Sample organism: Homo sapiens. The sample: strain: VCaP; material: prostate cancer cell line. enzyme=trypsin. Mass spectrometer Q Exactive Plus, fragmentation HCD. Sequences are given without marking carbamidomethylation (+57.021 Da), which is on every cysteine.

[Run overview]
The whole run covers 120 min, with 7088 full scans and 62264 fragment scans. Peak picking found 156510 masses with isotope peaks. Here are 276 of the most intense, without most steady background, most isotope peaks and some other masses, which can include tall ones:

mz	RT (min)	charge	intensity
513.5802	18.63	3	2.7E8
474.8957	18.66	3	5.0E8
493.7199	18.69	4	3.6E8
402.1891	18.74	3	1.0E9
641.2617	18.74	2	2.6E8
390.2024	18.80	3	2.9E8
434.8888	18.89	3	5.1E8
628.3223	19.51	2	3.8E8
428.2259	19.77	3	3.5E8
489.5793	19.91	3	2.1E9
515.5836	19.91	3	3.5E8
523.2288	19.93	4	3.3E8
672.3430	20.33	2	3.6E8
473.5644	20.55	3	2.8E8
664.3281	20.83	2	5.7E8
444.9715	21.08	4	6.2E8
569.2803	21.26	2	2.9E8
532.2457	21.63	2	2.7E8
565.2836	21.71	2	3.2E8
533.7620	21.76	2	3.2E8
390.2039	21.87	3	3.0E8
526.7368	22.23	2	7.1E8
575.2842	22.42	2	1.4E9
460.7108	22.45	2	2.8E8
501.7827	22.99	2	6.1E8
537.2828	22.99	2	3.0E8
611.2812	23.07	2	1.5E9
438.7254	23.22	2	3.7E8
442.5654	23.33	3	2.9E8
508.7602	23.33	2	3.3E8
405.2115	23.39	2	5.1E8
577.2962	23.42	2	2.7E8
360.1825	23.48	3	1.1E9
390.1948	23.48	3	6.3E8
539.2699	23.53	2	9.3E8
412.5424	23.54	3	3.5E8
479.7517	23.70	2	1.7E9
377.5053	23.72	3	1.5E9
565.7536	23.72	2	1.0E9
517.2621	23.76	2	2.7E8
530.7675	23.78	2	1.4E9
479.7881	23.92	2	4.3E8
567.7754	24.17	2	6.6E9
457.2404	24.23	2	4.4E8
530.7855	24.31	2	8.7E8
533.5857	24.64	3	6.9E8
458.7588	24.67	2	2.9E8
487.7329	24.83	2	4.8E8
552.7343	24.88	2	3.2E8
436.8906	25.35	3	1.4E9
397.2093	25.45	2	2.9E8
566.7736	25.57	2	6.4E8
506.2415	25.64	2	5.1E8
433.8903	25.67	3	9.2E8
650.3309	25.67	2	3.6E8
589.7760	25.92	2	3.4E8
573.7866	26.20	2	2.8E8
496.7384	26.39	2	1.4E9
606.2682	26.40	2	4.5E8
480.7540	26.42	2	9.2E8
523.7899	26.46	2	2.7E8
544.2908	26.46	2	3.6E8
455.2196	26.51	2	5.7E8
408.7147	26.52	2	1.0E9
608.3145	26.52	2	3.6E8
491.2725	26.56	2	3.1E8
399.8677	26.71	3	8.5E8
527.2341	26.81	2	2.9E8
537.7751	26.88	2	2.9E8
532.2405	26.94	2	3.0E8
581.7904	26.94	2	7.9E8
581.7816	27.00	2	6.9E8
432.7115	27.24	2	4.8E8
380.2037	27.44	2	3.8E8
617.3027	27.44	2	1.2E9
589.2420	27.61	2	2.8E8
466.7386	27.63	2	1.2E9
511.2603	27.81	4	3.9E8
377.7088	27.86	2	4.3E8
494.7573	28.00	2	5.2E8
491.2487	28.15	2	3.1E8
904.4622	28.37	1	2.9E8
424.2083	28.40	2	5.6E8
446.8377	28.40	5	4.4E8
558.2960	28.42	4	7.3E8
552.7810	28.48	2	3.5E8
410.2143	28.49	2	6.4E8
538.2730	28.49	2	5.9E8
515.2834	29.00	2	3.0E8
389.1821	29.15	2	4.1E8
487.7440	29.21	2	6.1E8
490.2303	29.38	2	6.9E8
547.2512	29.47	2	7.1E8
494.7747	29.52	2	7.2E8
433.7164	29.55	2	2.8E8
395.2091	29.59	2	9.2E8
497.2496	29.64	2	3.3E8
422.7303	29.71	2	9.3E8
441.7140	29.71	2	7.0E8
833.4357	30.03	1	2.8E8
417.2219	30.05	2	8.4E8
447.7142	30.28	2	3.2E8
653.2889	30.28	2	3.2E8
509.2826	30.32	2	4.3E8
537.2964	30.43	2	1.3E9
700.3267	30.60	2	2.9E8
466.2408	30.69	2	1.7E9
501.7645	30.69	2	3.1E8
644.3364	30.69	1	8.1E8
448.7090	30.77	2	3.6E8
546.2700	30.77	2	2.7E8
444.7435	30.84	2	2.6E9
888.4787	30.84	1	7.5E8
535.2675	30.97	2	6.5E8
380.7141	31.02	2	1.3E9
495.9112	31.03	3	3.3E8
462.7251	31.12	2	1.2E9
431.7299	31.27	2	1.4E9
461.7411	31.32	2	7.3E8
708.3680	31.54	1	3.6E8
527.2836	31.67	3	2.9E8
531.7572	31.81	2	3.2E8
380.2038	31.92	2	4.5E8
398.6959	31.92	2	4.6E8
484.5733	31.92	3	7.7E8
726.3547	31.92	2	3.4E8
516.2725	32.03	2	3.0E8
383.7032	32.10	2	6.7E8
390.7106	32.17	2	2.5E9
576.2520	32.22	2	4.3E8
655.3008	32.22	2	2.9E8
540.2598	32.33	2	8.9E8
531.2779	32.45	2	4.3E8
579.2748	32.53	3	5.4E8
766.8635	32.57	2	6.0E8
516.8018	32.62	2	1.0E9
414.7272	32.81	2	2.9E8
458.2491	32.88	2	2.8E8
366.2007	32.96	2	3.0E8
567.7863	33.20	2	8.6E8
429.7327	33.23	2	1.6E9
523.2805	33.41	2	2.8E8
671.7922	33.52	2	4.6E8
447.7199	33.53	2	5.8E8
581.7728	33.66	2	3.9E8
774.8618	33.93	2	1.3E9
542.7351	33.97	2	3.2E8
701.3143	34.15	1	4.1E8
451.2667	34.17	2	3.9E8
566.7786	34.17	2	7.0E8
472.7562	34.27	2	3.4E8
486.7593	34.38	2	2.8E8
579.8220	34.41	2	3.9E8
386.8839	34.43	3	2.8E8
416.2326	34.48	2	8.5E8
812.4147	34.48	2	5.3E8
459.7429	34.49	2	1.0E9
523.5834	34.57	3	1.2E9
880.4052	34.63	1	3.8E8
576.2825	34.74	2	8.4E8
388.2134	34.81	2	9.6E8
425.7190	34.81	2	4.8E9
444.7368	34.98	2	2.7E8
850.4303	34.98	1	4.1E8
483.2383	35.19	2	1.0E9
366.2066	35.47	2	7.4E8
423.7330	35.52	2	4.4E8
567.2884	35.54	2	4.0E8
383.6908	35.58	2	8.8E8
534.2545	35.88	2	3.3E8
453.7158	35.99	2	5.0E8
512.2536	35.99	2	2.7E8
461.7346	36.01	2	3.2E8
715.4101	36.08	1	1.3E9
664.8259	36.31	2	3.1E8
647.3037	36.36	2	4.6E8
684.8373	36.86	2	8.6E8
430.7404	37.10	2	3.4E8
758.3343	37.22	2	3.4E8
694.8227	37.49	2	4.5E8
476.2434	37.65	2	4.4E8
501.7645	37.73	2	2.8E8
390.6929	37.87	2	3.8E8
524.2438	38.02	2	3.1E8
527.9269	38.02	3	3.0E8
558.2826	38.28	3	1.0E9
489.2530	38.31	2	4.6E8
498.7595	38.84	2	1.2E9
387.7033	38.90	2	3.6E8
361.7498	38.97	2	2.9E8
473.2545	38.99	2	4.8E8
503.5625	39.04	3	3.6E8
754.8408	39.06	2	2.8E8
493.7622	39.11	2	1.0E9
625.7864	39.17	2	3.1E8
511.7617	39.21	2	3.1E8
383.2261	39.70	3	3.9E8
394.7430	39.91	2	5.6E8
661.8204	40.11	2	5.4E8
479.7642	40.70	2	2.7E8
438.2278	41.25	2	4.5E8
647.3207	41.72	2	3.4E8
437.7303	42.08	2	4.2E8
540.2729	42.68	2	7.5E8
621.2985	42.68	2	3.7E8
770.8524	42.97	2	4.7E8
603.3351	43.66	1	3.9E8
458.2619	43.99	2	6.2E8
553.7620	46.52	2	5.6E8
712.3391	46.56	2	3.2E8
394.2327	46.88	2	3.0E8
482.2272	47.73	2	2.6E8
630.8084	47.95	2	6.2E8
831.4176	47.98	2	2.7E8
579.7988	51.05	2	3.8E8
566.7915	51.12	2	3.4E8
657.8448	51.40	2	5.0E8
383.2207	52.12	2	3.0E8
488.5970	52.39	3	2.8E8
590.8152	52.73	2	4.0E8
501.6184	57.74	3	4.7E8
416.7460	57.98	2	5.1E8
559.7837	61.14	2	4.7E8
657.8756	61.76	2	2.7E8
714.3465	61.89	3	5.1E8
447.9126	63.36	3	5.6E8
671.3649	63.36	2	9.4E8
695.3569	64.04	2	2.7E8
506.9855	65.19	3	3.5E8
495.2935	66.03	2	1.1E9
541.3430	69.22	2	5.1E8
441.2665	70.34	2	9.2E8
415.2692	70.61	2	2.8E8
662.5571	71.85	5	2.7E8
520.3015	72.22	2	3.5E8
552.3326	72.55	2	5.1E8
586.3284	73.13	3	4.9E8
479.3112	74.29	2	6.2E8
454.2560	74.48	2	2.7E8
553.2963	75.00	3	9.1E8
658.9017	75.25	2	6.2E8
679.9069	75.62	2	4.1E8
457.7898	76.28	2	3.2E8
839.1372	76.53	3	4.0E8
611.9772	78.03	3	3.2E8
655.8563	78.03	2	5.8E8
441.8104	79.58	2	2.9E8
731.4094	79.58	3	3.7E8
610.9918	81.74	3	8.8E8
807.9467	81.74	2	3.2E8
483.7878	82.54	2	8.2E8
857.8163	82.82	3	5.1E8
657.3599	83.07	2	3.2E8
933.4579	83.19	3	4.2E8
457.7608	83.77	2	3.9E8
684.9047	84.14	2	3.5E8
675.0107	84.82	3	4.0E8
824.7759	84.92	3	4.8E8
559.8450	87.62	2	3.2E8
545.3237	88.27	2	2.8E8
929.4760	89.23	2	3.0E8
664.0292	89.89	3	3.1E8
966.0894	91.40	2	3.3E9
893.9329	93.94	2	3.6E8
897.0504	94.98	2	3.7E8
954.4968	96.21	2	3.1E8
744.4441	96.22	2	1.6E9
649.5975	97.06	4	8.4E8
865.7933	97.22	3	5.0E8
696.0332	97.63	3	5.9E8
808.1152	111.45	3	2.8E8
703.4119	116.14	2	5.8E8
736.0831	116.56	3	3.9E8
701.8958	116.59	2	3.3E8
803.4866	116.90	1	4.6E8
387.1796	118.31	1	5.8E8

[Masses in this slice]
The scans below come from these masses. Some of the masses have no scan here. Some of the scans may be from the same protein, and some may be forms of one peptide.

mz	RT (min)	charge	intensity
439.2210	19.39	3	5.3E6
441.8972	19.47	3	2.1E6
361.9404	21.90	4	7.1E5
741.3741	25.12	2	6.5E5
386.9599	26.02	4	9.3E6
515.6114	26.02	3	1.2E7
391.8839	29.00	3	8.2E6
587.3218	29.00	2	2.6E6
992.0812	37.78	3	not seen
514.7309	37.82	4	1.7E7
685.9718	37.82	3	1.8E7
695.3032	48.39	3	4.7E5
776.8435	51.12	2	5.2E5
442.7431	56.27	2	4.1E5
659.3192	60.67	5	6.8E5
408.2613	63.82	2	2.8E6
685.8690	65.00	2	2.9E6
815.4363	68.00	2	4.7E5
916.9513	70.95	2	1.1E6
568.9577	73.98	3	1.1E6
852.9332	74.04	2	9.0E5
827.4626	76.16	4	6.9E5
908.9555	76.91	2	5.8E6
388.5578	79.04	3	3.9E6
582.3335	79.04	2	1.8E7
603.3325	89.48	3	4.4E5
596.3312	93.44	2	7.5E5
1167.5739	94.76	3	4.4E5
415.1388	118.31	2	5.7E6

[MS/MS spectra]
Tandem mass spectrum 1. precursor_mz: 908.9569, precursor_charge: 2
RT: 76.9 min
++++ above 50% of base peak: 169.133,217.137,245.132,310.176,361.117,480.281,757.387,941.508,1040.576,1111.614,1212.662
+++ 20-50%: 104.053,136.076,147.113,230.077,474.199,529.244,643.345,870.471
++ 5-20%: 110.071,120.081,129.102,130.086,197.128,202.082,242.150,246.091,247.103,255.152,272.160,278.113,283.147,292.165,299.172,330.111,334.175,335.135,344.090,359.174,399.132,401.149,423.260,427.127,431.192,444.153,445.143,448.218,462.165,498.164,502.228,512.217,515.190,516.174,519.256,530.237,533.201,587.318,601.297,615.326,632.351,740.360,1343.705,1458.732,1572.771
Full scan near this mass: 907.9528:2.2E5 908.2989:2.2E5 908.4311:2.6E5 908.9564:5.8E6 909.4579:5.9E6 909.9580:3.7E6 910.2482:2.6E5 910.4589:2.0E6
Fragment assignments: y1 +K = 147.113, y2 +Y = 310.176, y3 +I = 423.260, y4 +G = 480.281, y5 +Y = 643.345, y6 +N = 757.387, y7 +L = 870.471, y8 +A = 941.508, y9 +V = 1040.576, y10 +A = 1111.614, y11 +T = 1212.662, y12 +M = 1343.705, y13 +D = 1458.732, y14 +N = 1572.771, b2 +LM = 245.132, b3 +N = 359.174, b4 +D = 474.199, y1-H2O = 129.102, y1-NH3 = 130.086, y2-H2O = 292.165, y6-NH3 = 740.360, a2 = 217.137, int. ND-CO = 202.082, int. ND = 230.077, int. AVA = 242.150, int. MN = 246.091, int. TAV = 272.160, int. NY = 278.113, int. ALN = 299.172, int. YGI = 334.175, int. NYG = 335.135, int. MND = 361.117, int. LNYG = 448.218, int. NDMT = 462.165, imm. M = 104.053, imm. Y = 136.076
Peptide call: LMNDMTAVALNYGIYK
Match confidence: 99%
Alternative assignments: none
Source protein: Heat shock protein 105 kDa (HSPH1, Q92598)

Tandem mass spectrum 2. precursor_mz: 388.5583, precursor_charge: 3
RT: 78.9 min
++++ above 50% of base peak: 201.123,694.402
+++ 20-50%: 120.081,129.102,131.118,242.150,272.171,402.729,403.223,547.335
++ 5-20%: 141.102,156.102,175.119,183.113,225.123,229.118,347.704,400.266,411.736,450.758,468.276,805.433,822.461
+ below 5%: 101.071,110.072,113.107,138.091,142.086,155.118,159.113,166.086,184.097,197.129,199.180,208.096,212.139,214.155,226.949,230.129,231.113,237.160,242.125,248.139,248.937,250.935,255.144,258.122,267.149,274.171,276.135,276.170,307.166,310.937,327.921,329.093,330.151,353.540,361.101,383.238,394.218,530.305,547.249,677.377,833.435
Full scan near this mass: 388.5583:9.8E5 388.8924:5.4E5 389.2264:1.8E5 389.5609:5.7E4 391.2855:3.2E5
Fragment assignments: y1 +R = 175.119, y2 +P = 272.171, y3 +K = 400.266, y4 +F = 547.335, y4++ = 274.171, y5 +F = 694.402, y5++ = 347.704, y6 +Q = 822.461, y6++ = 411.736, y7++ +L = 468.276, b2 +DL = 229.118, y2-NH3 = 255.144, y3-NH3 = 383.238, y4-NH3 = 530.305, y5-NH3 = 677.377, y6-NH3 = 805.433, y6-NH3++ = 403.223, a2 = 201.123, int. LQ-CO = 214.155, int. LQ = 242.150, int. QF-CO = 248.139, int. QF = 276.135, int. FK = 276.170, imm. Q = 101.071, imm. F = 120.081
Peptide call: DLLQFFKPR
Match confidence: 99%
Alternative assignments: none
Source protein: Ubiquitin carboxyl-terminal hydrolase 7 (USP7, Q93009)

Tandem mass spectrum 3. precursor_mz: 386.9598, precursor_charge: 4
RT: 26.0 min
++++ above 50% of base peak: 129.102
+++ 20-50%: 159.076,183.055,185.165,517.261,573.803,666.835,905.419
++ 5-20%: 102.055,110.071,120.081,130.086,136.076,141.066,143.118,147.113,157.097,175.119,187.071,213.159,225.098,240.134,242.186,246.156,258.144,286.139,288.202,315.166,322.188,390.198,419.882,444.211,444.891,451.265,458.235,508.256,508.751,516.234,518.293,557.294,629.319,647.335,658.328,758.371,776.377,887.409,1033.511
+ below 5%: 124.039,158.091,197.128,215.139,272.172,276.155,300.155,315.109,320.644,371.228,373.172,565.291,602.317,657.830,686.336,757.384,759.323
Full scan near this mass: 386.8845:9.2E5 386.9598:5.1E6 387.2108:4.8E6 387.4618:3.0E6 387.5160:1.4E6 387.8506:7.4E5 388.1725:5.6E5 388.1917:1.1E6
Fragment assignments: y1 +K = 147.113, y2 +E = 276.155, y3 +N = 390.198, y4 +K = 518.293, y5 +E = 647.335, y6 +E = 776.377, y7 +E = 905.419, y8 +K = 1033.511, y8++ = 517.261, y9++ +I = 573.803, y11++ +GE = 666.835, y11+++ = 444.891, b2 +LV = 213.159, y1-H2O = 129.102, y1-NH3 = 130.086, y2-H2O = 258.144, y3-NH3 = 373.172, y5-H2O = 629.319, y5-H2O++ = 315.166, y6-H2O = 758.371, y7-H2O = 887.409, y7-H2O++ = 444.211, y8-H2O++ = 508.256, y8-NH3++ = 508.751, y9-NH3++ = 565.291, y11-H2O++ = 657.830, a2 = 185.165, a3 = 242.186, int. VG = 157.097, int. GE-CO = 159.076, int. GE = 187.071, int. VGE = 286.139, int. GEI = 300.155, int. EIK = 371.228, imm. E = 102.055, y11-H2O++ isotope = 658.328
Peptide call: LVGEIKEEEKNEK
Match confidence: 99%
Alternative assignments: none
Source protein: Protein SGT1 homolog (SUGT1, Q9Y2Z0)

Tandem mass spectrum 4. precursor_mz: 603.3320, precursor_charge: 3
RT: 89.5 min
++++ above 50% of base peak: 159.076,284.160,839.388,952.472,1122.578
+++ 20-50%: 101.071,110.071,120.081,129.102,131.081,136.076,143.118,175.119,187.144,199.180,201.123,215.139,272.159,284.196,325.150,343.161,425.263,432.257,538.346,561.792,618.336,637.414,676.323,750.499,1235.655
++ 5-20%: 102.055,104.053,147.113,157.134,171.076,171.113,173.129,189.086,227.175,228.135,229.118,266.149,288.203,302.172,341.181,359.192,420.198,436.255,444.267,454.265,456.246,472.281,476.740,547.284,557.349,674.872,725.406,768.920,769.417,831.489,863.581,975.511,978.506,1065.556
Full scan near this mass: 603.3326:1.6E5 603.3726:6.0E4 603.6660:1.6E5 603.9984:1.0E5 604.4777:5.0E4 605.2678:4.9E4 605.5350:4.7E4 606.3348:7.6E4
Fragment assignments: y1 +R = 175.119, y3 +KE = 432.257, y4 +D = 547.284, y5 +E = 676.323, y6 +Y = 839.388, y6++ = 420.198, y7 +L = 952.472, y7++ = 476.740, y8 +I = 1065.556, y9 +G = 1122.578, y9++ = 561.792, y10 +L = 1235.655, y10++ = 618.336, y11++ +L = 674.872, y12++ +T = 725.406, y13++ +S = 768.920, b2 +TG = 159.076, b3 +L = 272.159, b4 +S = 359.192, b4-H2O = 341.181, a2 = 131.081, int. GL-CO = 143.118, int. ST-H2O = 171.076, int. GL = 171.113, int. LS-CO = 173.129, int. TL-CO = 187.144, int. ST = 189.086, int. LL-CO = 199.180, int. LS = 201.123, int. TL = 215.139, int. LL = 227.175, int. LST-H2O = 284.160, int. LLG = 284.196, int. LST = 302.172, imm. E = 102.055, imm. Y = 136.076, y13++ isotope = 769.417
Peptide call: TGLSTLLGILYEDKER
Match confidence: 99%
Alternative assignments: none
Source protein: Protein unc-93 homolog B1 (UNC93B1, Q9H1C4)

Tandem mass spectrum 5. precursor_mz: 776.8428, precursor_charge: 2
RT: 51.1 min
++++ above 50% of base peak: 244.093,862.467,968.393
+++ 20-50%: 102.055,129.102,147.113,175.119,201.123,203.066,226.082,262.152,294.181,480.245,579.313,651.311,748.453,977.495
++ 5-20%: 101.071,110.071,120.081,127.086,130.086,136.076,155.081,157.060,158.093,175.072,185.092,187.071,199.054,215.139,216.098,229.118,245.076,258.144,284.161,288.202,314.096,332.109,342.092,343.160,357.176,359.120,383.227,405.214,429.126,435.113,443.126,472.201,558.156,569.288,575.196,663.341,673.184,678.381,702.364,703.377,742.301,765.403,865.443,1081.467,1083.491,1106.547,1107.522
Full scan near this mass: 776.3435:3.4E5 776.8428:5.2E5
Fragment assignments: y1 +R = 175.119, y2 +S = 262.152, y6 = 742.301, y8 +PE = 968.393, y9 +L = 1081.467, b2 +DL = 229.118, b3 +N = 343.160, b4 +E = 472.201, y1-NH3 = 158.093, a2 = 201.123, int. LNE = 357.176, imm. E = 102.055, imm. Y = 136.076
Peptide call: DLNELPEYSDDSR
Match confidence: 95%
Alternative assignments: none
Source protein: Katanin-interacting protein (KATNIP, O60303)
Likely also present: SDENEDPSVVGEFK/2 at m/z 776.34, with y1 = 147.113, b2 = 203.066, y2 = 294.181, b3 = 332.109, y4 = 480.245, b5 = 575.196, y5 = 579.313, y6 = 678.381, y8 = 862.467, y9 = 977.495

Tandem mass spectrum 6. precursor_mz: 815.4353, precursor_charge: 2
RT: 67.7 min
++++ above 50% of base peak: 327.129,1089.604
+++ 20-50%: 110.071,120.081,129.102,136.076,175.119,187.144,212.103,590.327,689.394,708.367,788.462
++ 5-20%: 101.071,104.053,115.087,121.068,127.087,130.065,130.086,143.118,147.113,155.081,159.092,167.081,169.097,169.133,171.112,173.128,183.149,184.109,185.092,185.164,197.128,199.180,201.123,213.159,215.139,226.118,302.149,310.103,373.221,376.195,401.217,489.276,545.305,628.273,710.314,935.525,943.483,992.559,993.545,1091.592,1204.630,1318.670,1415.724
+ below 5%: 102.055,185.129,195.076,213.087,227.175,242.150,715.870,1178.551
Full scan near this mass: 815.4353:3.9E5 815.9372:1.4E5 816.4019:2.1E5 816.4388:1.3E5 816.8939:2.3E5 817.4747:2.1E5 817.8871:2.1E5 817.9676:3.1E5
Fragment assignments: y1 +R = 175.119, y3 +SN = 376.195, y4 +L = 489.276, y5 +T = 590.327, y6 +V = 689.394, y7 +V = 788.462, y8 +F = 935.525, y9 +G = 992.559, y10 +P = 1089.604, y10++ = 545.305, y11 +D = 1204.630, y12 +N = 1318.670, y13 +P = 1415.724, y13++ = 708.367, b2 +TI = 215.139, b2-H2O = 197.128, a2 = 187.144, int. PG-CO = 127.087, int. PG = 155.081, int. VT-CO = 173.128, int. PN-CO = 184.109, int. DP-CO = 185.092, int. VT = 201.123, int. PN = 212.103, int. DP = 213.087, int. PGF = 302.149, int. PND = 327.129, int. PGFV = 401.217, int. PNDPGF = 628.273, imm. F = 120.081
Peptide call: TIPNDPGFVVTLSNR
Match confidence: 99%
Alternative assignments: none
Source protein: Ubiquitin carboxyl-terminal hydrolase 7 (USP7, Q93009)

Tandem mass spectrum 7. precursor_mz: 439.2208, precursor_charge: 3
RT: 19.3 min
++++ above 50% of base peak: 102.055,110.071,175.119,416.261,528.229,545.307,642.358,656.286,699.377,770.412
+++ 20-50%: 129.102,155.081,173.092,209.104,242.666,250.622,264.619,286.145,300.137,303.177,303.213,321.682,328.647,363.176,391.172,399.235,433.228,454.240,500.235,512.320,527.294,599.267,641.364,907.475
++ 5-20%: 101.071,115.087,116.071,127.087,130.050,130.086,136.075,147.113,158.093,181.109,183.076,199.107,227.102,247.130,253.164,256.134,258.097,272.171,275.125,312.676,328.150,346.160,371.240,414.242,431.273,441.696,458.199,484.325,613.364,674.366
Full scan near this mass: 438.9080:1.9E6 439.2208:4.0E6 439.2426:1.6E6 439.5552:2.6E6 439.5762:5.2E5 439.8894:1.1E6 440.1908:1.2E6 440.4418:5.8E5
Fragment assignments: y1 +R = 175.119, y2 +Q = 303.177, y3 +L = 416.261, y4 +E = 545.307, y5 +P = 642.358, y5++ = 321.682, y6 +G = 699.377, y7 +A = 770.412, y8 +H = 907.475, y8++ = 454.240, y1-NH3 = 158.093, y3-NH3 = 399.235, y4-H2O = 527.294, y5-H2O++ = 312.676, b2-H2O = 183.076, b4-H2O = 391.172, b5-H2O = 528.229, b5-H2O++ = 264.619, b6-H2O = 599.267, b6-H2O++ = 300.137, b7-H2O = 656.286, b7-H2O++ = 328.647, b9-H2O++ = 441.696, a1 = 102.055, a2 = 173.092, int. GP-CO = 127.087, int. GP = 155.081, int. AH-CO = 181.109, int. PE-CO = 199.107, int. AH = 209.104, int. PE = 227.102, int. HH-CO = 247.130, int. HH = 275.125, int. AHH = 346.160, int. HAGP = 363.176, imm. Q = 101.071, imm. H = 110.071
Peptide call: EAAHHAGPELQR
Match confidence: 99%
Alternative assignments: none
Source protein: Sodium bicarbonate cotransporter 3 (SLC4A7, Q9Y6M7)

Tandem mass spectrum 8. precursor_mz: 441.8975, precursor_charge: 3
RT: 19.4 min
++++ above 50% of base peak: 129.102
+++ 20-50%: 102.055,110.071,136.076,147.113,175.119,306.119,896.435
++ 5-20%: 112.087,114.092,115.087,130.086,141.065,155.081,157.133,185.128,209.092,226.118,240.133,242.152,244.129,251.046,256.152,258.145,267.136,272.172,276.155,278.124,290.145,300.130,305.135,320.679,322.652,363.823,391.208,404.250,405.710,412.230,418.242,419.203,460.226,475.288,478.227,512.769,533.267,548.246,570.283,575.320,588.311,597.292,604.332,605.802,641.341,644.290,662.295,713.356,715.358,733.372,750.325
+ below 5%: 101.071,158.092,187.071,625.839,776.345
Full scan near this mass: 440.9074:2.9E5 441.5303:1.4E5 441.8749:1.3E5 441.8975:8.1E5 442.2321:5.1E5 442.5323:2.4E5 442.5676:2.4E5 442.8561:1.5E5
Fragment assignments: y1 +K = 147.113, y2 +E = 276.155, y3 +K = 404.250, y4 +A = 475.288, y5 +E = 604.332, y6 +E = 733.372, y7 +Y = 896.435, y8++ +K = 512.769, y9++ +D = 570.283, y10++ +A = 605.802, b2 +LA = 185.128, y1-H2O = 129.102, y1-NH3 = 130.086, y2-H2O = 258.145, y6-H2O = 715.358, y10-NH3++ = 597.292, a2 = 157.133, int. ADKY = 478.227, imm. E = 102.055, imm. Y = 136.076
Peptide call: LADKYEEAKEK
Match confidence: 99%
Alternative assignments: none
Source protein: Nuclear pore complex protein Nup88 (NUP88, Q99567)

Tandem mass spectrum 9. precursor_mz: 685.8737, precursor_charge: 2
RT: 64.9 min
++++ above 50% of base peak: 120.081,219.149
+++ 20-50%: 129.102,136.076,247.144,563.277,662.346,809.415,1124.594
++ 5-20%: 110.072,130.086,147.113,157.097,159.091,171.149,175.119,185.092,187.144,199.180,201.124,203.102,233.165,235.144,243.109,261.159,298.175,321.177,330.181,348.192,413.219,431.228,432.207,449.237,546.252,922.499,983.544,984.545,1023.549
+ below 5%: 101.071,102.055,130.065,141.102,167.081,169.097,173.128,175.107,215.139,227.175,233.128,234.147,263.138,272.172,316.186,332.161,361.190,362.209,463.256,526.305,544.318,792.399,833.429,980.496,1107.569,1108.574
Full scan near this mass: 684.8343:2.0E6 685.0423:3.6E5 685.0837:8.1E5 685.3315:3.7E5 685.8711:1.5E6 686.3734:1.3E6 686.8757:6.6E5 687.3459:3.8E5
Fragment assignments: y1 +K = 147.113, y2 +S = 234.147, y3 +S = 321.177, y5 +NQ = 563.277, y6 +V = 662.346, y7 +F = 809.415, y9 +TL = 1023.549, y10 +T = 1124.594, b2 +FV = 247.144, b3 +T = 348.192, b4 +T = 449.237, b8 = 922.499, y1-H2O = 129.102, y1-NH3 = 130.086, y4-NH3 = 432.207, y5-NH3 = 546.252, y10-NH3 = 1107.569, b3-H2O = 330.181, b4-H2O = 431.228, b5-H2O = 544.318, a2 = 219.149, int. VT-CO = 173.128, int. TT-CO = 175.107, int. TT-H2O = 185.092, int. TL-CO = 187.144, int. VT = 201.124, int. TT = 203.102, int. TL = 215.139, int. LF-CO = 233.165, int. NQ = 243.109, int. LF = 261.159, int. TTL-H2O = 298.175, int. TTL = 316.186, int. FVN = 361.190, int. TLF = 362.209, int. TTLF = 463.256, imm. Q = 101.071, imm. F = 120.081, y10-NH3 isotope = 1108.574
Peptide call: FVTTLFVNQSSK
Match confidence: 99%
Alternative assignments: none
Source protein: S-adenosylmethionine decarboxylase proenzyme (AMD1, P17707)

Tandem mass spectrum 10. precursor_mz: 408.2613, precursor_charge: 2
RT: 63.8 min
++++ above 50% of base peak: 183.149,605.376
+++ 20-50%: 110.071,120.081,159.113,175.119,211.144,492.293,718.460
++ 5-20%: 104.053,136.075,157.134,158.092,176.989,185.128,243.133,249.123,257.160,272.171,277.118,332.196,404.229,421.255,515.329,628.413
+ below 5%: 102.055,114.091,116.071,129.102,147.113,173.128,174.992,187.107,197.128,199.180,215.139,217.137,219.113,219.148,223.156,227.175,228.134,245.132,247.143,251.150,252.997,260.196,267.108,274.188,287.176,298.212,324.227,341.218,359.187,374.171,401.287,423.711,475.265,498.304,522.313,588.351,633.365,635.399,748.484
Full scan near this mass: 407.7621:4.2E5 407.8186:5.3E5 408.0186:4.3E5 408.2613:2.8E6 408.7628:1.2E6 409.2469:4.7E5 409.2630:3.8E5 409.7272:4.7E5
Fragment assignments: y1 +R = 175.119, y2 +V = 274.188, y3 +F = 421.255, y4 +A = 492.293, y5 +I = 605.376, y6 +I = 718.460, b2 +PI = 211.144, b3 +I = 324.227, y1-NH3 = 158.092, y2-NH3 = 257.160, y3-NH3 = 404.229, y4-NH3 = 475.265, y5-NH3 = 588.351, a2 = 183.149, int. IA-CO = 157.134, int. IA = 185.128, int. II-CO = 199.180, int. AF = 219.113, int. FV-CO = 219.148, int. II = 227.175, int. FV = 247.143, int. IIA = 298.212, int. IAF = 332.196, imm. F = 120.081
Peptide call: PIIAFVR
Match confidence: 99%
Alternative assignments: none
Source protein: Sodium bicarbonate cotransporter 3 (SLC4A7, Q9Y6M7)

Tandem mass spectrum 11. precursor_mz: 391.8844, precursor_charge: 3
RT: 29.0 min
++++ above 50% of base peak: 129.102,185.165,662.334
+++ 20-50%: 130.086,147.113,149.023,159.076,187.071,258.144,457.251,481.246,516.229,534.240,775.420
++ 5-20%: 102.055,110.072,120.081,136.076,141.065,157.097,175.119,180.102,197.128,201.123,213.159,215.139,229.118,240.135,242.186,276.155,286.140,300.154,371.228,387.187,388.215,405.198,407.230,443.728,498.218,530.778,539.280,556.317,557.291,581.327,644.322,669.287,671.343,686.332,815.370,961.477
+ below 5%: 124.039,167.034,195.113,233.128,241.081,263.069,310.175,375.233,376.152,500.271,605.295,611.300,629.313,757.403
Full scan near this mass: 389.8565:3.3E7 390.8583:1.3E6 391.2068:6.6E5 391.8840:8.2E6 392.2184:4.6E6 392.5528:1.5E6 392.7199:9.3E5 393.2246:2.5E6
Against scan 3, this peptide measures about 371.18 Da lighter. The peaks in common include that scan's b2, y1 and y2. Shifted by that mass, divided by the ion's charge: that scan's y6 to 405.198 (y3 here), y7 to 534.240 (y4 here), y8 to 662.334 (y5 here), y9++ to 388.215 (y6++ here), y11++ to 481.246 (y8++ here).
Fragment assignments: y1 +K = 147.113, y2 +E = 276.155, y3 +E = 405.198, y4 +E = 534.240, y5 +K = 662.334, y6 +I = 775.420, y6++ = 388.215, y8 +GE = 961.477, y8++ = 481.246, y9++ +V = 530.778, b2 +LV = 213.159, y1-H2O = 129.102, y1-NH3 = 130.086, y2-H2O = 258.144, y3-H2O = 387.187, y4-H2O = 516.229, y5-H2O = 644.322, y6-H2O = 757.403, y7-H2O++ = 443.728, a2 = 185.165, a3 = 242.186, int. VG = 157.097, int. GE-CO = 159.076, int. GE = 187.071, int. VGE = 286.140, int. GEI = 300.154, int. EIK = 371.228, int. EIKE = 500.271, imm. E = 102.055
Peptide call: LVGEIKEEEK
Match confidence: 99%
Alternative assignments: none
Source protein: Protein SGT1 homolog (SUGT1, Q9Y2Z0)

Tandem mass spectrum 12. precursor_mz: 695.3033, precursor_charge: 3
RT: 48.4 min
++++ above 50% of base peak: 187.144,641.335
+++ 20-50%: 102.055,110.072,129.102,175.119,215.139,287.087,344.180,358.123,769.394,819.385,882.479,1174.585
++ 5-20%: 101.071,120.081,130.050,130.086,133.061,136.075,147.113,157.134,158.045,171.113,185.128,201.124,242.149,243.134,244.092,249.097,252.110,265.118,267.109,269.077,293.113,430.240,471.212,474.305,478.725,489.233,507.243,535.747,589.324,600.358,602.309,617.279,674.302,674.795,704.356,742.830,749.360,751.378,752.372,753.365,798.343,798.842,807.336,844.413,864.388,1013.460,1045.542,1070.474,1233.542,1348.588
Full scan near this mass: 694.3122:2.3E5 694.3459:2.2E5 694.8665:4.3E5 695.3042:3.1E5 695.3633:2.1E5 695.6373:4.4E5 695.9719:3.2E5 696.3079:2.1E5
Fragment assignments: y1 +R = 175.119, y4 +LSV = 474.305, y5 +D = 589.324, y6 +D = 704.356, y7 +D = 819.385, y8++ +H = 478.725, y9 +G = 1013.460, y9++ = 507.243, y10 +G = 1070.474, y10++ = 535.747, y11 +Y = 1233.542, y11++ = 617.279, y12++ +N = 674.302, y13++ +H = 742.830, b1 +(fo)-E = 158.045, b2 +E = 287.087, b3 +A = 358.123, b4 +I = 471.212, y14-H2O++ = 798.343, y14-NH3++ = 798.842, b2-H2O = 269.077, a1 = 130.050, int. GGH = 252.110, imm. E = 102.055, imm. H = 110.072, imm. Y = 136.075
Peptide call: (fo)-EEAIEHNYGGHDDDLSVR
Match confidence: 90%
Alternative assignments: none
Source protein: Ubiquitin carboxyl-terminal hydrolase 7 (USP7, Q93009)

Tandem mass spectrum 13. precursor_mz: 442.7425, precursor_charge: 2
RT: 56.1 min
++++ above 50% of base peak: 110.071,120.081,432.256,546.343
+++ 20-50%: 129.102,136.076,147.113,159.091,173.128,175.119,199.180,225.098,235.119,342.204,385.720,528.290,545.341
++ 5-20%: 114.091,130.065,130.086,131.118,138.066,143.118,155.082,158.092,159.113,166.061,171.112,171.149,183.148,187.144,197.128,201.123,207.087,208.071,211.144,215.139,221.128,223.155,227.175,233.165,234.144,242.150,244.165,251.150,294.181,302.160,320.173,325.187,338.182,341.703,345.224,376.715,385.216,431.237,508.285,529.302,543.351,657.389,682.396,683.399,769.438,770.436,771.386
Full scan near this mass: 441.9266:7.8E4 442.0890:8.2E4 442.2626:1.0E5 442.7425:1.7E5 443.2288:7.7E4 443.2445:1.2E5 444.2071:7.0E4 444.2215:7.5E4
Fragment assignments: y1 +K = 147.113, y2 +F = 294.181, y3 +H = 431.237, y4 +P = 528.290, y6 +GW = 771.386, b2 +IG = 171.112, y1-H2O = 129.102, y1-NH3 = 130.086, a2 = 143.118, imm. H = 110.071, imm. F = 120.081, imm. W = 159.091
Peptide call: IGWPHFK
Match confidence: 99%
Alternative assignments: none
Source protein: GTPase Era, mitochondrial (ERAL1, O75616)

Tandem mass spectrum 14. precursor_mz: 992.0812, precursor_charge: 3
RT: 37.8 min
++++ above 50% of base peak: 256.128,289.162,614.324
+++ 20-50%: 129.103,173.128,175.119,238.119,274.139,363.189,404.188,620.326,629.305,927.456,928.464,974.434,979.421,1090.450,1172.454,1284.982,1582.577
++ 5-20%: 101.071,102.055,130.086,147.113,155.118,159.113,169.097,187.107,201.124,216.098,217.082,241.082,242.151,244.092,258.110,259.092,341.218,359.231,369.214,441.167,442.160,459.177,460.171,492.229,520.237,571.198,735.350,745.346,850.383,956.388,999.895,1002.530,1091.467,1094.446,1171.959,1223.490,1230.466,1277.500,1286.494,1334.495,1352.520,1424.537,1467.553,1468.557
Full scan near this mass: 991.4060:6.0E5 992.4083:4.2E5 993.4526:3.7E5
Fragment assignments: y1 +K = 147.113, y3 +SE = 363.189, y4 +E = 492.229, y5 +K = 620.326, y6 +D = 735.350, y7 +D = 850.383, y8 +E = 979.421, y9 +D = 1094.446, y10 +E = 1223.490, y11 +E = 1352.520, y12 +D = 1467.553, y13 +D = 1582.577, y16++ +TDI = 956.388, y17++ +S = 999.895, y20++ +SQE = 1171.959, b2 +VS = 187.107, b3 +S = 274.139, b9 = 974.434, y1-H2O = 129.103, y1-NH3 = 130.086, y22-NH3++ = 1284.982, b2-H2O = 169.097, b3-H2O = 256.128, b4-H2O = 369.214, a2 = 159.113, int. DSQE = 460.171, imm. Q = 101.071, imm. E = 102.055, y20++ isotope = 1172.454, y12 isotope = 1468.557
Peptide call: VSSIQDSQESTDIDDEEDEDDKESEK with an M+2 precursor
Match confidence: 98%
Alternative assignments: none
Source protein: Multiple C2 and transmembrane domain-containing protein 2 (MCTP2, Q6DN12)

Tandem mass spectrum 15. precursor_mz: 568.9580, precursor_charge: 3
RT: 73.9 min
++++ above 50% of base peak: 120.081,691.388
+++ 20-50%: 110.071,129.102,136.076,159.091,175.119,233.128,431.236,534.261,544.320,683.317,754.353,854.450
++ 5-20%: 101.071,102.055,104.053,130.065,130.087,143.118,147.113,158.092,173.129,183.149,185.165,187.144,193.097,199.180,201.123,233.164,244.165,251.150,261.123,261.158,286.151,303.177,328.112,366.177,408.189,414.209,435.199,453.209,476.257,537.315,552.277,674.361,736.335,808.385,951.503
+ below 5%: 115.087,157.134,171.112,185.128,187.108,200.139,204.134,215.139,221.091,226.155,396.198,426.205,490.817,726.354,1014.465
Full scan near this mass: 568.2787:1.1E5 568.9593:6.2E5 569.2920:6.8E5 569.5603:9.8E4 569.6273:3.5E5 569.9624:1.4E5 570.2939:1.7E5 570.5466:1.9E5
Fragment assignments: y1 +R = 175.119, y2 +Q = 303.177, y3 +Q = 431.236, y4 +L = 544.320, y5 +F = 691.388, y6 +Y = 854.450, y7 +P = 951.503, y7++ = 476.257, b3 +DLH = 366.177, b4 +S = 453.209, b5 +V = 552.277, b6 +M = 683.317, b7 +A = 754.353, b8++ +P = 426.205, b9 +Y = 1014.465, y1-NH3 = 158.092, y2-NH3 = 286.151, y3-NH3 = 414.209, y5-NH3 = 674.361, b4-H2O = 435.199, b5-H2O = 534.261, a2 = 201.123, a7 = 726.354, int. SV = 187.108, int. PY-CO = 233.128, int. FL-CO = 233.164, int. LH = 251.150, int. PY = 261.123, int. FL = 261.158, int. PYF = 408.189, imm. Q = 101.071, imm. M = 104.053, imm. H = 110.071, imm. F = 120.081, imm. Y = 136.076
Peptide call: DLHSVMAPYFLQQR
Match confidence: 99%
Alternative assignments: none
Source protein: Polyamine-modulated factor 1 (PMF1, Q6P1K2)

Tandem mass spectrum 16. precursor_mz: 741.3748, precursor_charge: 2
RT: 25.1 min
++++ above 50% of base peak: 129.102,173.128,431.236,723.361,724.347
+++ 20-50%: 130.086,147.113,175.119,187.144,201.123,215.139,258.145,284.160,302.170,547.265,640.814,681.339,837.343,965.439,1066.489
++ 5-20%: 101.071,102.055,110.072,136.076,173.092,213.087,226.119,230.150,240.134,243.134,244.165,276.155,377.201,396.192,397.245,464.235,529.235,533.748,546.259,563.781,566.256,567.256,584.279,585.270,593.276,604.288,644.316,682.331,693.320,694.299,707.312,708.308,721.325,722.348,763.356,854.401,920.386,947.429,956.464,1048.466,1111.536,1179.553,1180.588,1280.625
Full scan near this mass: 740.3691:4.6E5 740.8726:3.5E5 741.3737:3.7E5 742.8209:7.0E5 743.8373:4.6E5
Fragment assignments: y1 +K = 147.113, y2 +E = 276.155, y3 +T = 377.201, y4 +S = 464.235, y5 +E = 593.276, y6 +D = 708.308, y7 +E = 837.343, y8 +K = 965.439, y9 +T = 1066.489, y9++ = 533.748, y11 +TI = 1280.625, y11++ = 640.814, b2 +TV = 201.123, b3 +T = 302.170, y1-H2O = 129.102, y1-NH3 = 130.086, y2-H2O = 258.145, y8-H2O = 947.429, y9-H2O = 1048.466, y12-H2O++ = 681.339, b3-H2O = 284.160, b4-H2O = 397.245, a2 = 173.128, int. TI-CO = 187.144, int. TI = 215.139, int. TK = 230.150, imm. E = 102.055
Peptide call: TVTITKEDESTEK with an M+1 precursor
Match confidence: 99%
Alternative assignments: none
Source protein: E3 ubiquitin-protein ligase RAD18 (RAD18, Q9NS91)

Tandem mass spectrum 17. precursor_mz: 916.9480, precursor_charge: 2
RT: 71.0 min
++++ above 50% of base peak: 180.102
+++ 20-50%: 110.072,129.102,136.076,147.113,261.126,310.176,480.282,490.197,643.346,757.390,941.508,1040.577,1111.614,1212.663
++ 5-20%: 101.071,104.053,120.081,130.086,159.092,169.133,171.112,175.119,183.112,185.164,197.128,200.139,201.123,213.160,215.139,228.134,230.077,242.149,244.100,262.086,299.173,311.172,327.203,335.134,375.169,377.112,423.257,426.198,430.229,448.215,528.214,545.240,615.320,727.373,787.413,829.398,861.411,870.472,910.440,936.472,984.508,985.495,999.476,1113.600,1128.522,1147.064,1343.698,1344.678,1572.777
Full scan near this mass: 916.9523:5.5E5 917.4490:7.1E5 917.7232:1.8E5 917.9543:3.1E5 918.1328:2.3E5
Against scan 1, the neutral mass is about 15.98 Da heavier. The peaks in common include that scan's y6, y7, y8, y9, y10, y11, y12 and y14.
Fragment assignments: y1 +K = 147.113, y2 +Y = 310.176, y3 +I = 423.257, y4 +G = 480.282, y5 +Y = 643.346, y6 +N = 757.390, y7 +L = 870.472, y8 +A = 941.508, y9 +V = 1040.577, y10 +A = 1111.614, y11 +T = 1212.663, y12 +M = 1343.698, y14 +ND = 1572.777, b2 +LM(ox) = 261.126, b3 +N = 375.169, b4 +D = 490.197, y1-H2O = 129.102, y1-NH3 = 130.086, b2-CH4SO = 197.128, b3-CH4SO = 311.172, b4-CH4SO = 426.198, int. AV = 171.112, int. LN-CO = 200.139, int. LN = 228.134, int. ND = 230.077, int. AVA = 242.149, int. M(ox)N = 262.086, int. ALN = 299.173, int. NYG = 335.134, int. M(ox)ND = 377.112, imm. M = 104.053, imm. Y = 136.076
Peptide call: LM(ox)NDMTAVALNYGIYK
Match confidence: 99%
Alternative assignments: none
Source protein: Heat shock protein 105 kDa (HSPH1, Q92598)

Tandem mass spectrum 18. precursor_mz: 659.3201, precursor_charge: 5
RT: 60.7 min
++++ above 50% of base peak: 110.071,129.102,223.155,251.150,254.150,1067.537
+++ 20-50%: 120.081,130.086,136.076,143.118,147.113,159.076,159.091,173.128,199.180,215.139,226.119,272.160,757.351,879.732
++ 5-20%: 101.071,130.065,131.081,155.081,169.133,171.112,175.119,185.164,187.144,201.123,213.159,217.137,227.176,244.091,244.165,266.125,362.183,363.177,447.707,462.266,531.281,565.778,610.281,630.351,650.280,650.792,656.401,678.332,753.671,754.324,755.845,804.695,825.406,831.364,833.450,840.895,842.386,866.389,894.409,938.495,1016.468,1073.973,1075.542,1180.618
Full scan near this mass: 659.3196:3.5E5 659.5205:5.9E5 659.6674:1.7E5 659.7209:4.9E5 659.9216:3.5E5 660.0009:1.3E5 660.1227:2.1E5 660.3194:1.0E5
Fragment assignments: y1 +K = 147.113, y5 = 610.281, y6 +F = 757.351, y7 +H = 894.409, y7++ = 447.707, y9++ +VH = 565.778, y12++ +HQD = 755.845, y14++ +GL = 840.895, y17++ +GMY = 1016.468, y18++ +N(deam) = 1073.973, y20+++ +HQ = 804.695, y22+++ +PQ = 879.732, b2 +AS = 159.076, b3 +L = 272.160, b7 = 656.401, y1-H2O = 129.102, y1-NH3 = 130.086, b3-H2O = 254.150, a2 = 131.081, a3 = 244.165, int. GL-CO = 143.118, int. GL = 171.112, int. SL-CO = 173.128, int. LT-CO = 187.144, int. LL-CO = 199.180, int. SL = 201.123, int. LT = 215.139, int. LH-CO = 223.155, int. PQ = 226.119, int. LL = 227.176, int. QN(deam) = 244.091, int. LH = 251.150, int. QH = 266.125, int. PQH = 363.177, imm. Q = 101.071, imm. H = 110.071, imm. F = 120.081, imm. Y = 136.076
Peptide call: ASLLTGLPQHQN(deam)GMYGLHQDVHHFNSFDK
Match confidence: 80%
Alternative assignments: none
Source protein: N-sulphoglucosamine sulphohydrolase (SGSH, P51688), if the peptide is right

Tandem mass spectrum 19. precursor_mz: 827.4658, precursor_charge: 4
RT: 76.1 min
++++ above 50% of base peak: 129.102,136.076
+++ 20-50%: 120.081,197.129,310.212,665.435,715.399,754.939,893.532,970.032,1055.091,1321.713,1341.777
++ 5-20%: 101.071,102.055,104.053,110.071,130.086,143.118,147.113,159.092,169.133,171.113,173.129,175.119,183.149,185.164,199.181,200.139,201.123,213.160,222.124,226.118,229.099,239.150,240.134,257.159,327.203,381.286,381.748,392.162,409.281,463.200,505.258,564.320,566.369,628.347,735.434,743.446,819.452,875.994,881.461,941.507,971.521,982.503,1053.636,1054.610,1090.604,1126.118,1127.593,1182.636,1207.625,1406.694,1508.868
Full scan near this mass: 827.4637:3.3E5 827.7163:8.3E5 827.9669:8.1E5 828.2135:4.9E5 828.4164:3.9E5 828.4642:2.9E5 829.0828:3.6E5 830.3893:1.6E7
Fragment assignments: y1 +K = 147.113, y5 = 505.258, y7 +PL = 715.399, y10 +PLK = 1053.636, y14 = 1508.868, y14++ = 754.939, y15++ +E = 819.452, y16++ +L = 875.994, y17++ +M = 941.507, y18++ +G = 970.032, y20++ +GL = 1055.091, y21++ +A = 1090.604, y22++ +A = 1126.118, y25++ +PMY = 1321.713, y25+++ = 881.461, b2 +KQ = 257.159, b5 +PVI = 566.369, b6 +V = 665.435, b7++ +P = 381.748, b8 +M = 893.532, b10++ +YA = 564.320, b12++ +AG = 628.347, b21++ = 1127.593, y1-H2O = 129.102, y1-NH3 = 130.086, b2-H2O = 239.150, b2-NH3 = 240.134, b2-H2O++ = 120.081, int. GL-CO = 143.118, int. PV-CO = 169.133, int. GL = 171.113, int. LS-CO = 173.129, int. VI-CO = 185.164, int. PV = 197.129, int. LS = 201.123, int. VI = 213.160, int. QP = 226.118, int. PM = 229.099, int. PVI = 310.212, int. PTK = 327.203, int. PMY = 392.162, int. PVIV = 409.281, int. PMYA = 463.200, imm. Q = 101.071, imm. E = 102.055, imm. M = 104.053, imm. Y = 136.076
Peptide call: KQPVIVPMYAAGLGMLEPTKEPLKPLSAAEK
Match confidence: 99%
Alternative assignments: none
Source protein: Aftiphilin (AFTPH, Q6ULP2)

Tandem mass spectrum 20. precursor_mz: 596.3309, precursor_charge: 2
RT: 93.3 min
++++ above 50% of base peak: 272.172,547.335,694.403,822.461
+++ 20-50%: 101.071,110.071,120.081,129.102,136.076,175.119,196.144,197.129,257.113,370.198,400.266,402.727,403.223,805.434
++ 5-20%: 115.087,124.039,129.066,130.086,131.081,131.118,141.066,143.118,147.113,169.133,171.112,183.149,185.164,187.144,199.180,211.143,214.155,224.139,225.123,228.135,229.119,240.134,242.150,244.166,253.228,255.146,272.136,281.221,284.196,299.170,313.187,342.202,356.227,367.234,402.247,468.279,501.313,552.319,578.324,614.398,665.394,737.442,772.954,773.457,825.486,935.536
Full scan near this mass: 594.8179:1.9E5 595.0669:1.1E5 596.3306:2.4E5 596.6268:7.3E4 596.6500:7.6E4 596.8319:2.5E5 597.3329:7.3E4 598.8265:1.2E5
Against scan 2, the neutral mass is about 27.99 Da heavier. Shared peaks include scan 2's y1, y2, y3, y4, y5, y6 and y7++. Moved by the same mass: scan 2's b2 to 257.113.
Fragment assignments: y1 +R = 175.119, y2 +P = 272.172, y3 +K = 400.266, y4 +F = 547.335, y5 +F = 694.403, y6 +Q = 822.461, y7++ +L = 468.279, b2 +(fo)-DL = 257.113, b3 +L = 370.198, y2-NH3 = 255.146, y6-NH3 = 805.434, y6-NH3++ = 403.223, a2 = 229.119, a3 = 342.202, int. LQ-CO = 214.155, int. LQ = 242.150, imm. Q = 101.071, imm. F = 120.081
Peptide call: (fo)-DLLQFFKPR
Match confidence: 90%
Alternative assignments: none
Source protein: Ubiquitin carboxyl-terminal hydrolase 7 (USP7, Q93009)

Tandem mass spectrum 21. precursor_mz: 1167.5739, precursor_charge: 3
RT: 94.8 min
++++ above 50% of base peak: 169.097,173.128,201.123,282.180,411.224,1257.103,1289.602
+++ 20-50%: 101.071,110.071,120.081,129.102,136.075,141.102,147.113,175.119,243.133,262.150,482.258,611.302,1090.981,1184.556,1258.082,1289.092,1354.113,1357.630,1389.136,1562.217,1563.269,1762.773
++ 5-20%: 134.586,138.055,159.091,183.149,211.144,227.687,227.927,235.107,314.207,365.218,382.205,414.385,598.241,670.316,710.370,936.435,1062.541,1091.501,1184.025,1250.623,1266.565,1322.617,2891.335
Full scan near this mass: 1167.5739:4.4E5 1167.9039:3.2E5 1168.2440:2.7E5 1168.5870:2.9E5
Fragment assignments: y1 +R = 175.119, y10 = 1266.565, y15 = 1762.773, y19++ = 1090.981, y20++ +W = 1184.025, y22++ +PL = 1289.092, y24++ +AE = 1389.136, b2 +SL = 201.123, b3 +L = 314.207, y22-CH4SO++ = 1257.103, a2 = 173.128, int. LPA = 282.180, int. PALE = 411.224, int. PALEA = 482.258, int. PALEAE = 611.302, imm. Q = 101.071, imm. H = 110.071, imm. F = 120.081, imm. Y = 136.075, imm. W = 159.091, y22++ isotope = 1289.602
Peptide call: SLLPALEAEPLWATVFGSQSHHEVTM(ox)SYPMR
Match confidence: 70%
Alternative assignments: SLLPALEAEPLWATVFGSQSHHEVTMSYPM(ox)R (20%)
Source protein: N-sulphoglucosamine sulphohydrolase (SGSH, P51688)

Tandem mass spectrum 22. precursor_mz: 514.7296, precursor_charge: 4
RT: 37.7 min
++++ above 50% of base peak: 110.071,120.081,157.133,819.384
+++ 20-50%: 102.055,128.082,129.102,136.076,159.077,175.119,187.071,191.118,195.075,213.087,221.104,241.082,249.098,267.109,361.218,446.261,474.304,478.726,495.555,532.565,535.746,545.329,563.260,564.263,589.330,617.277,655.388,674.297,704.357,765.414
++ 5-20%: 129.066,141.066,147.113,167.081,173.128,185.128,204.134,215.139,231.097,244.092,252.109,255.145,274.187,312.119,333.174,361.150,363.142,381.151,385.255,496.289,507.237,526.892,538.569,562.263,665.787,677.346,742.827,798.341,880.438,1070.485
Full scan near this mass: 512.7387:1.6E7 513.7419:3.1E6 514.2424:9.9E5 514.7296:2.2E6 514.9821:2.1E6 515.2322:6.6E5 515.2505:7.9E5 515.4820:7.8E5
Compared with scan 12, the neutral mass is about 28.00 Da lighter. Shared peaks include that scan's y7, y8++, y9++, y10, y10++, y11++, y12++ and y13++.
Fragment assignments: y1 +R = 175.119, y2 +V = 274.187, y3 +S = 361.218, y4 +L = 474.304, y5 +D = 589.330, y6 +D = 704.357, y7 +D = 819.384, y8++ +H = 478.726, y9++ +G = 507.237, y10 +G = 1070.485, y10++ = 535.746, y11++ +Y = 617.277, y12++ +N = 674.297, y13++ +H = 742.827, y13+++ = 495.555, y14+++ +E = 538.569, y12-NH3++ = 665.787, y14-H2O++ = 798.341, b2-H2O = 241.082, b3-H2O = 312.119, a1 = 102.055, a2 = 231.097, int. AI-CO = 157.133, int. AI = 185.128, int. EH-H2O = 249.098, int. HN = 252.109, int. EH = 267.109, int. EHN-H2O = 363.142, int. EHN = 381.151, imm. H = 110.071, imm. Y = 136.076
Peptide call: EEAIEHNYGGHDDDLSVR
Match confidence: 99%
Alternative assignments: none
Source protein: Ubiquitin carboxyl-terminal hydrolase 7 (USP7, Q93009)

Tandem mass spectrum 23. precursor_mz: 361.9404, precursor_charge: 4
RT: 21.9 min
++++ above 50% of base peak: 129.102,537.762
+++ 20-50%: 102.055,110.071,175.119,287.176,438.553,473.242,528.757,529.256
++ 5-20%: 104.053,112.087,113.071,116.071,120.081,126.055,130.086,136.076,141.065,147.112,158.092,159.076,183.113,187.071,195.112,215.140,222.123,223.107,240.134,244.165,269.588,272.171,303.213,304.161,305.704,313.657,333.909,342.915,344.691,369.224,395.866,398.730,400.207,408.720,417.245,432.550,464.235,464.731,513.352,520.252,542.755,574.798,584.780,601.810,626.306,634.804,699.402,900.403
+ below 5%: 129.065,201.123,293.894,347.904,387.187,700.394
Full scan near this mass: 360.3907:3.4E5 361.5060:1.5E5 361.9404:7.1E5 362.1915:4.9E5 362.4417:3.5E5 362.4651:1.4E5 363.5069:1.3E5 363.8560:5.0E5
Fragment assignments: y1 +R = 175.119, y2 +E = 304.161, y3 +L = 417.245, y4++ +R = 287.176, y5++ +D = 344.691, y6++ +Q = 408.720, y7++ +E = 473.242, y8++ +E = 537.762, y9++ +K = 601.810, y1-NH3 = 158.092, y6-NH3++ = 400.207, y7-H2O++ = 464.235, y7-NH3++ = 464.731, y8-H2O++ = 528.757, a2 = 215.140, int. EKE = 387.187, imm. E = 102.055, imm. R-NH3 = 112.087
Peptide call: LEKEEQDRLER
Match confidence: 99%
Alternative assignments: none
Source protein: MAP7 domain-containing protein 2 (MAP7D2, Q96T17)

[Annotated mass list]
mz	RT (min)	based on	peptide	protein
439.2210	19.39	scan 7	EAAHHAGPELQR	SLC4A7
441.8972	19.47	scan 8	LADKYEEAKEK	NUP88
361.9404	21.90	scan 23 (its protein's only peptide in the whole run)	LEKEEQDRLER	MAP7D2 (rests on one peptide)
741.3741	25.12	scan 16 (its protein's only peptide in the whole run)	TVTITKEDESTEK with an M+1 precursor	RAD18 (rests on one peptide)
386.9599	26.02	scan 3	LVGEIKEEEKNEK	SUGT1
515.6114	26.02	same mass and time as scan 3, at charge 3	LVGEIKEEEKNEK	SUGT1
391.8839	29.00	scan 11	LVGEIKEEEK	SUGT1
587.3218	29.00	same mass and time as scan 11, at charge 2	LVGEIKEEEK	SUGT1
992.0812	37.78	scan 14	VSSIQDSQESTDIDDEEDEDDKESEK with an M+2 precursor	MCTP2
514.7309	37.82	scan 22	EEAIEHNYGGHDDDLSVR	USP7
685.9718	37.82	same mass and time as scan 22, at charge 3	EEAIEHNYGGHDDDLSVR	USP7
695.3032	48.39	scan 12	(fo)-EEAIEHNYGGHDDDLSVR	USP7
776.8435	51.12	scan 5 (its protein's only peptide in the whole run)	DLNELPEYSDDSR	KATNIP (rests on one peptide)
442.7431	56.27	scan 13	IGWPHFK	ERAL1
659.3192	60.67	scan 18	ASLLTGLPQHQN(deam)GMYGLHQDVHHFNSFDK (uncertain)	SGSH, if the peptide is right
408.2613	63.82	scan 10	PIIAFVR	SLC4A7
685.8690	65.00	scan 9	FVTTLFVNQSSK	AMD1
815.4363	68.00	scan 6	TIPNDPGFVVTLSNR	USP7
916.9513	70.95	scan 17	LM(ox)NDMTAVALNYGIYK	HSPH1
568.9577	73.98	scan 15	DLHSVMAPYFLQQR	PMF1
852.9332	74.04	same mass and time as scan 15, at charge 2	DLHSVMAPYFLQQR	PMF1
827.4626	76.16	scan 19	KQPVIVPMYAAGLGMLEPTKEPLKPLSAAEK	AFTPH
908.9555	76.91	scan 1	LMNDMTAVALNYGIYK	HSPH1
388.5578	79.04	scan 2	DLLQFFKPR	USP7
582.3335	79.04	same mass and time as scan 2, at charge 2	DLLQFFKPR	USP7
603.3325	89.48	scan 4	TGLSTLLGILYEDKER	UNC93B1
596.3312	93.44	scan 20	(fo)-DLLQFFKPR	USP7
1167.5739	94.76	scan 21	SLLPALEAEPLWATVFGSQSHHEVTM(ox)SYPMR (site uncertain)	SGSH
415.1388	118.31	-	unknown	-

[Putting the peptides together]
- Scans 2, 6, 12, 20 and 22: 3 peptides of Ubiquitin carboxyl-terminal hydrolase 7 (USP7, Q93009). These scans cover residues 491-508, 802-816 and 863-871 of its 1102 residues.
- Scans 3 and 11: 2 peptides of Protein SGT1 homolog (SUGT1, Q9Y2Z0). These scans cover residues 290-302 of its 365 residues.
- Scans 7 and 10: 2 peptides of Sodium bicarbonate cotransporter 3 (SLC4A7, Q9Y6M7). These scans cover residues 442-448 and 566-577 of its 1214 residues.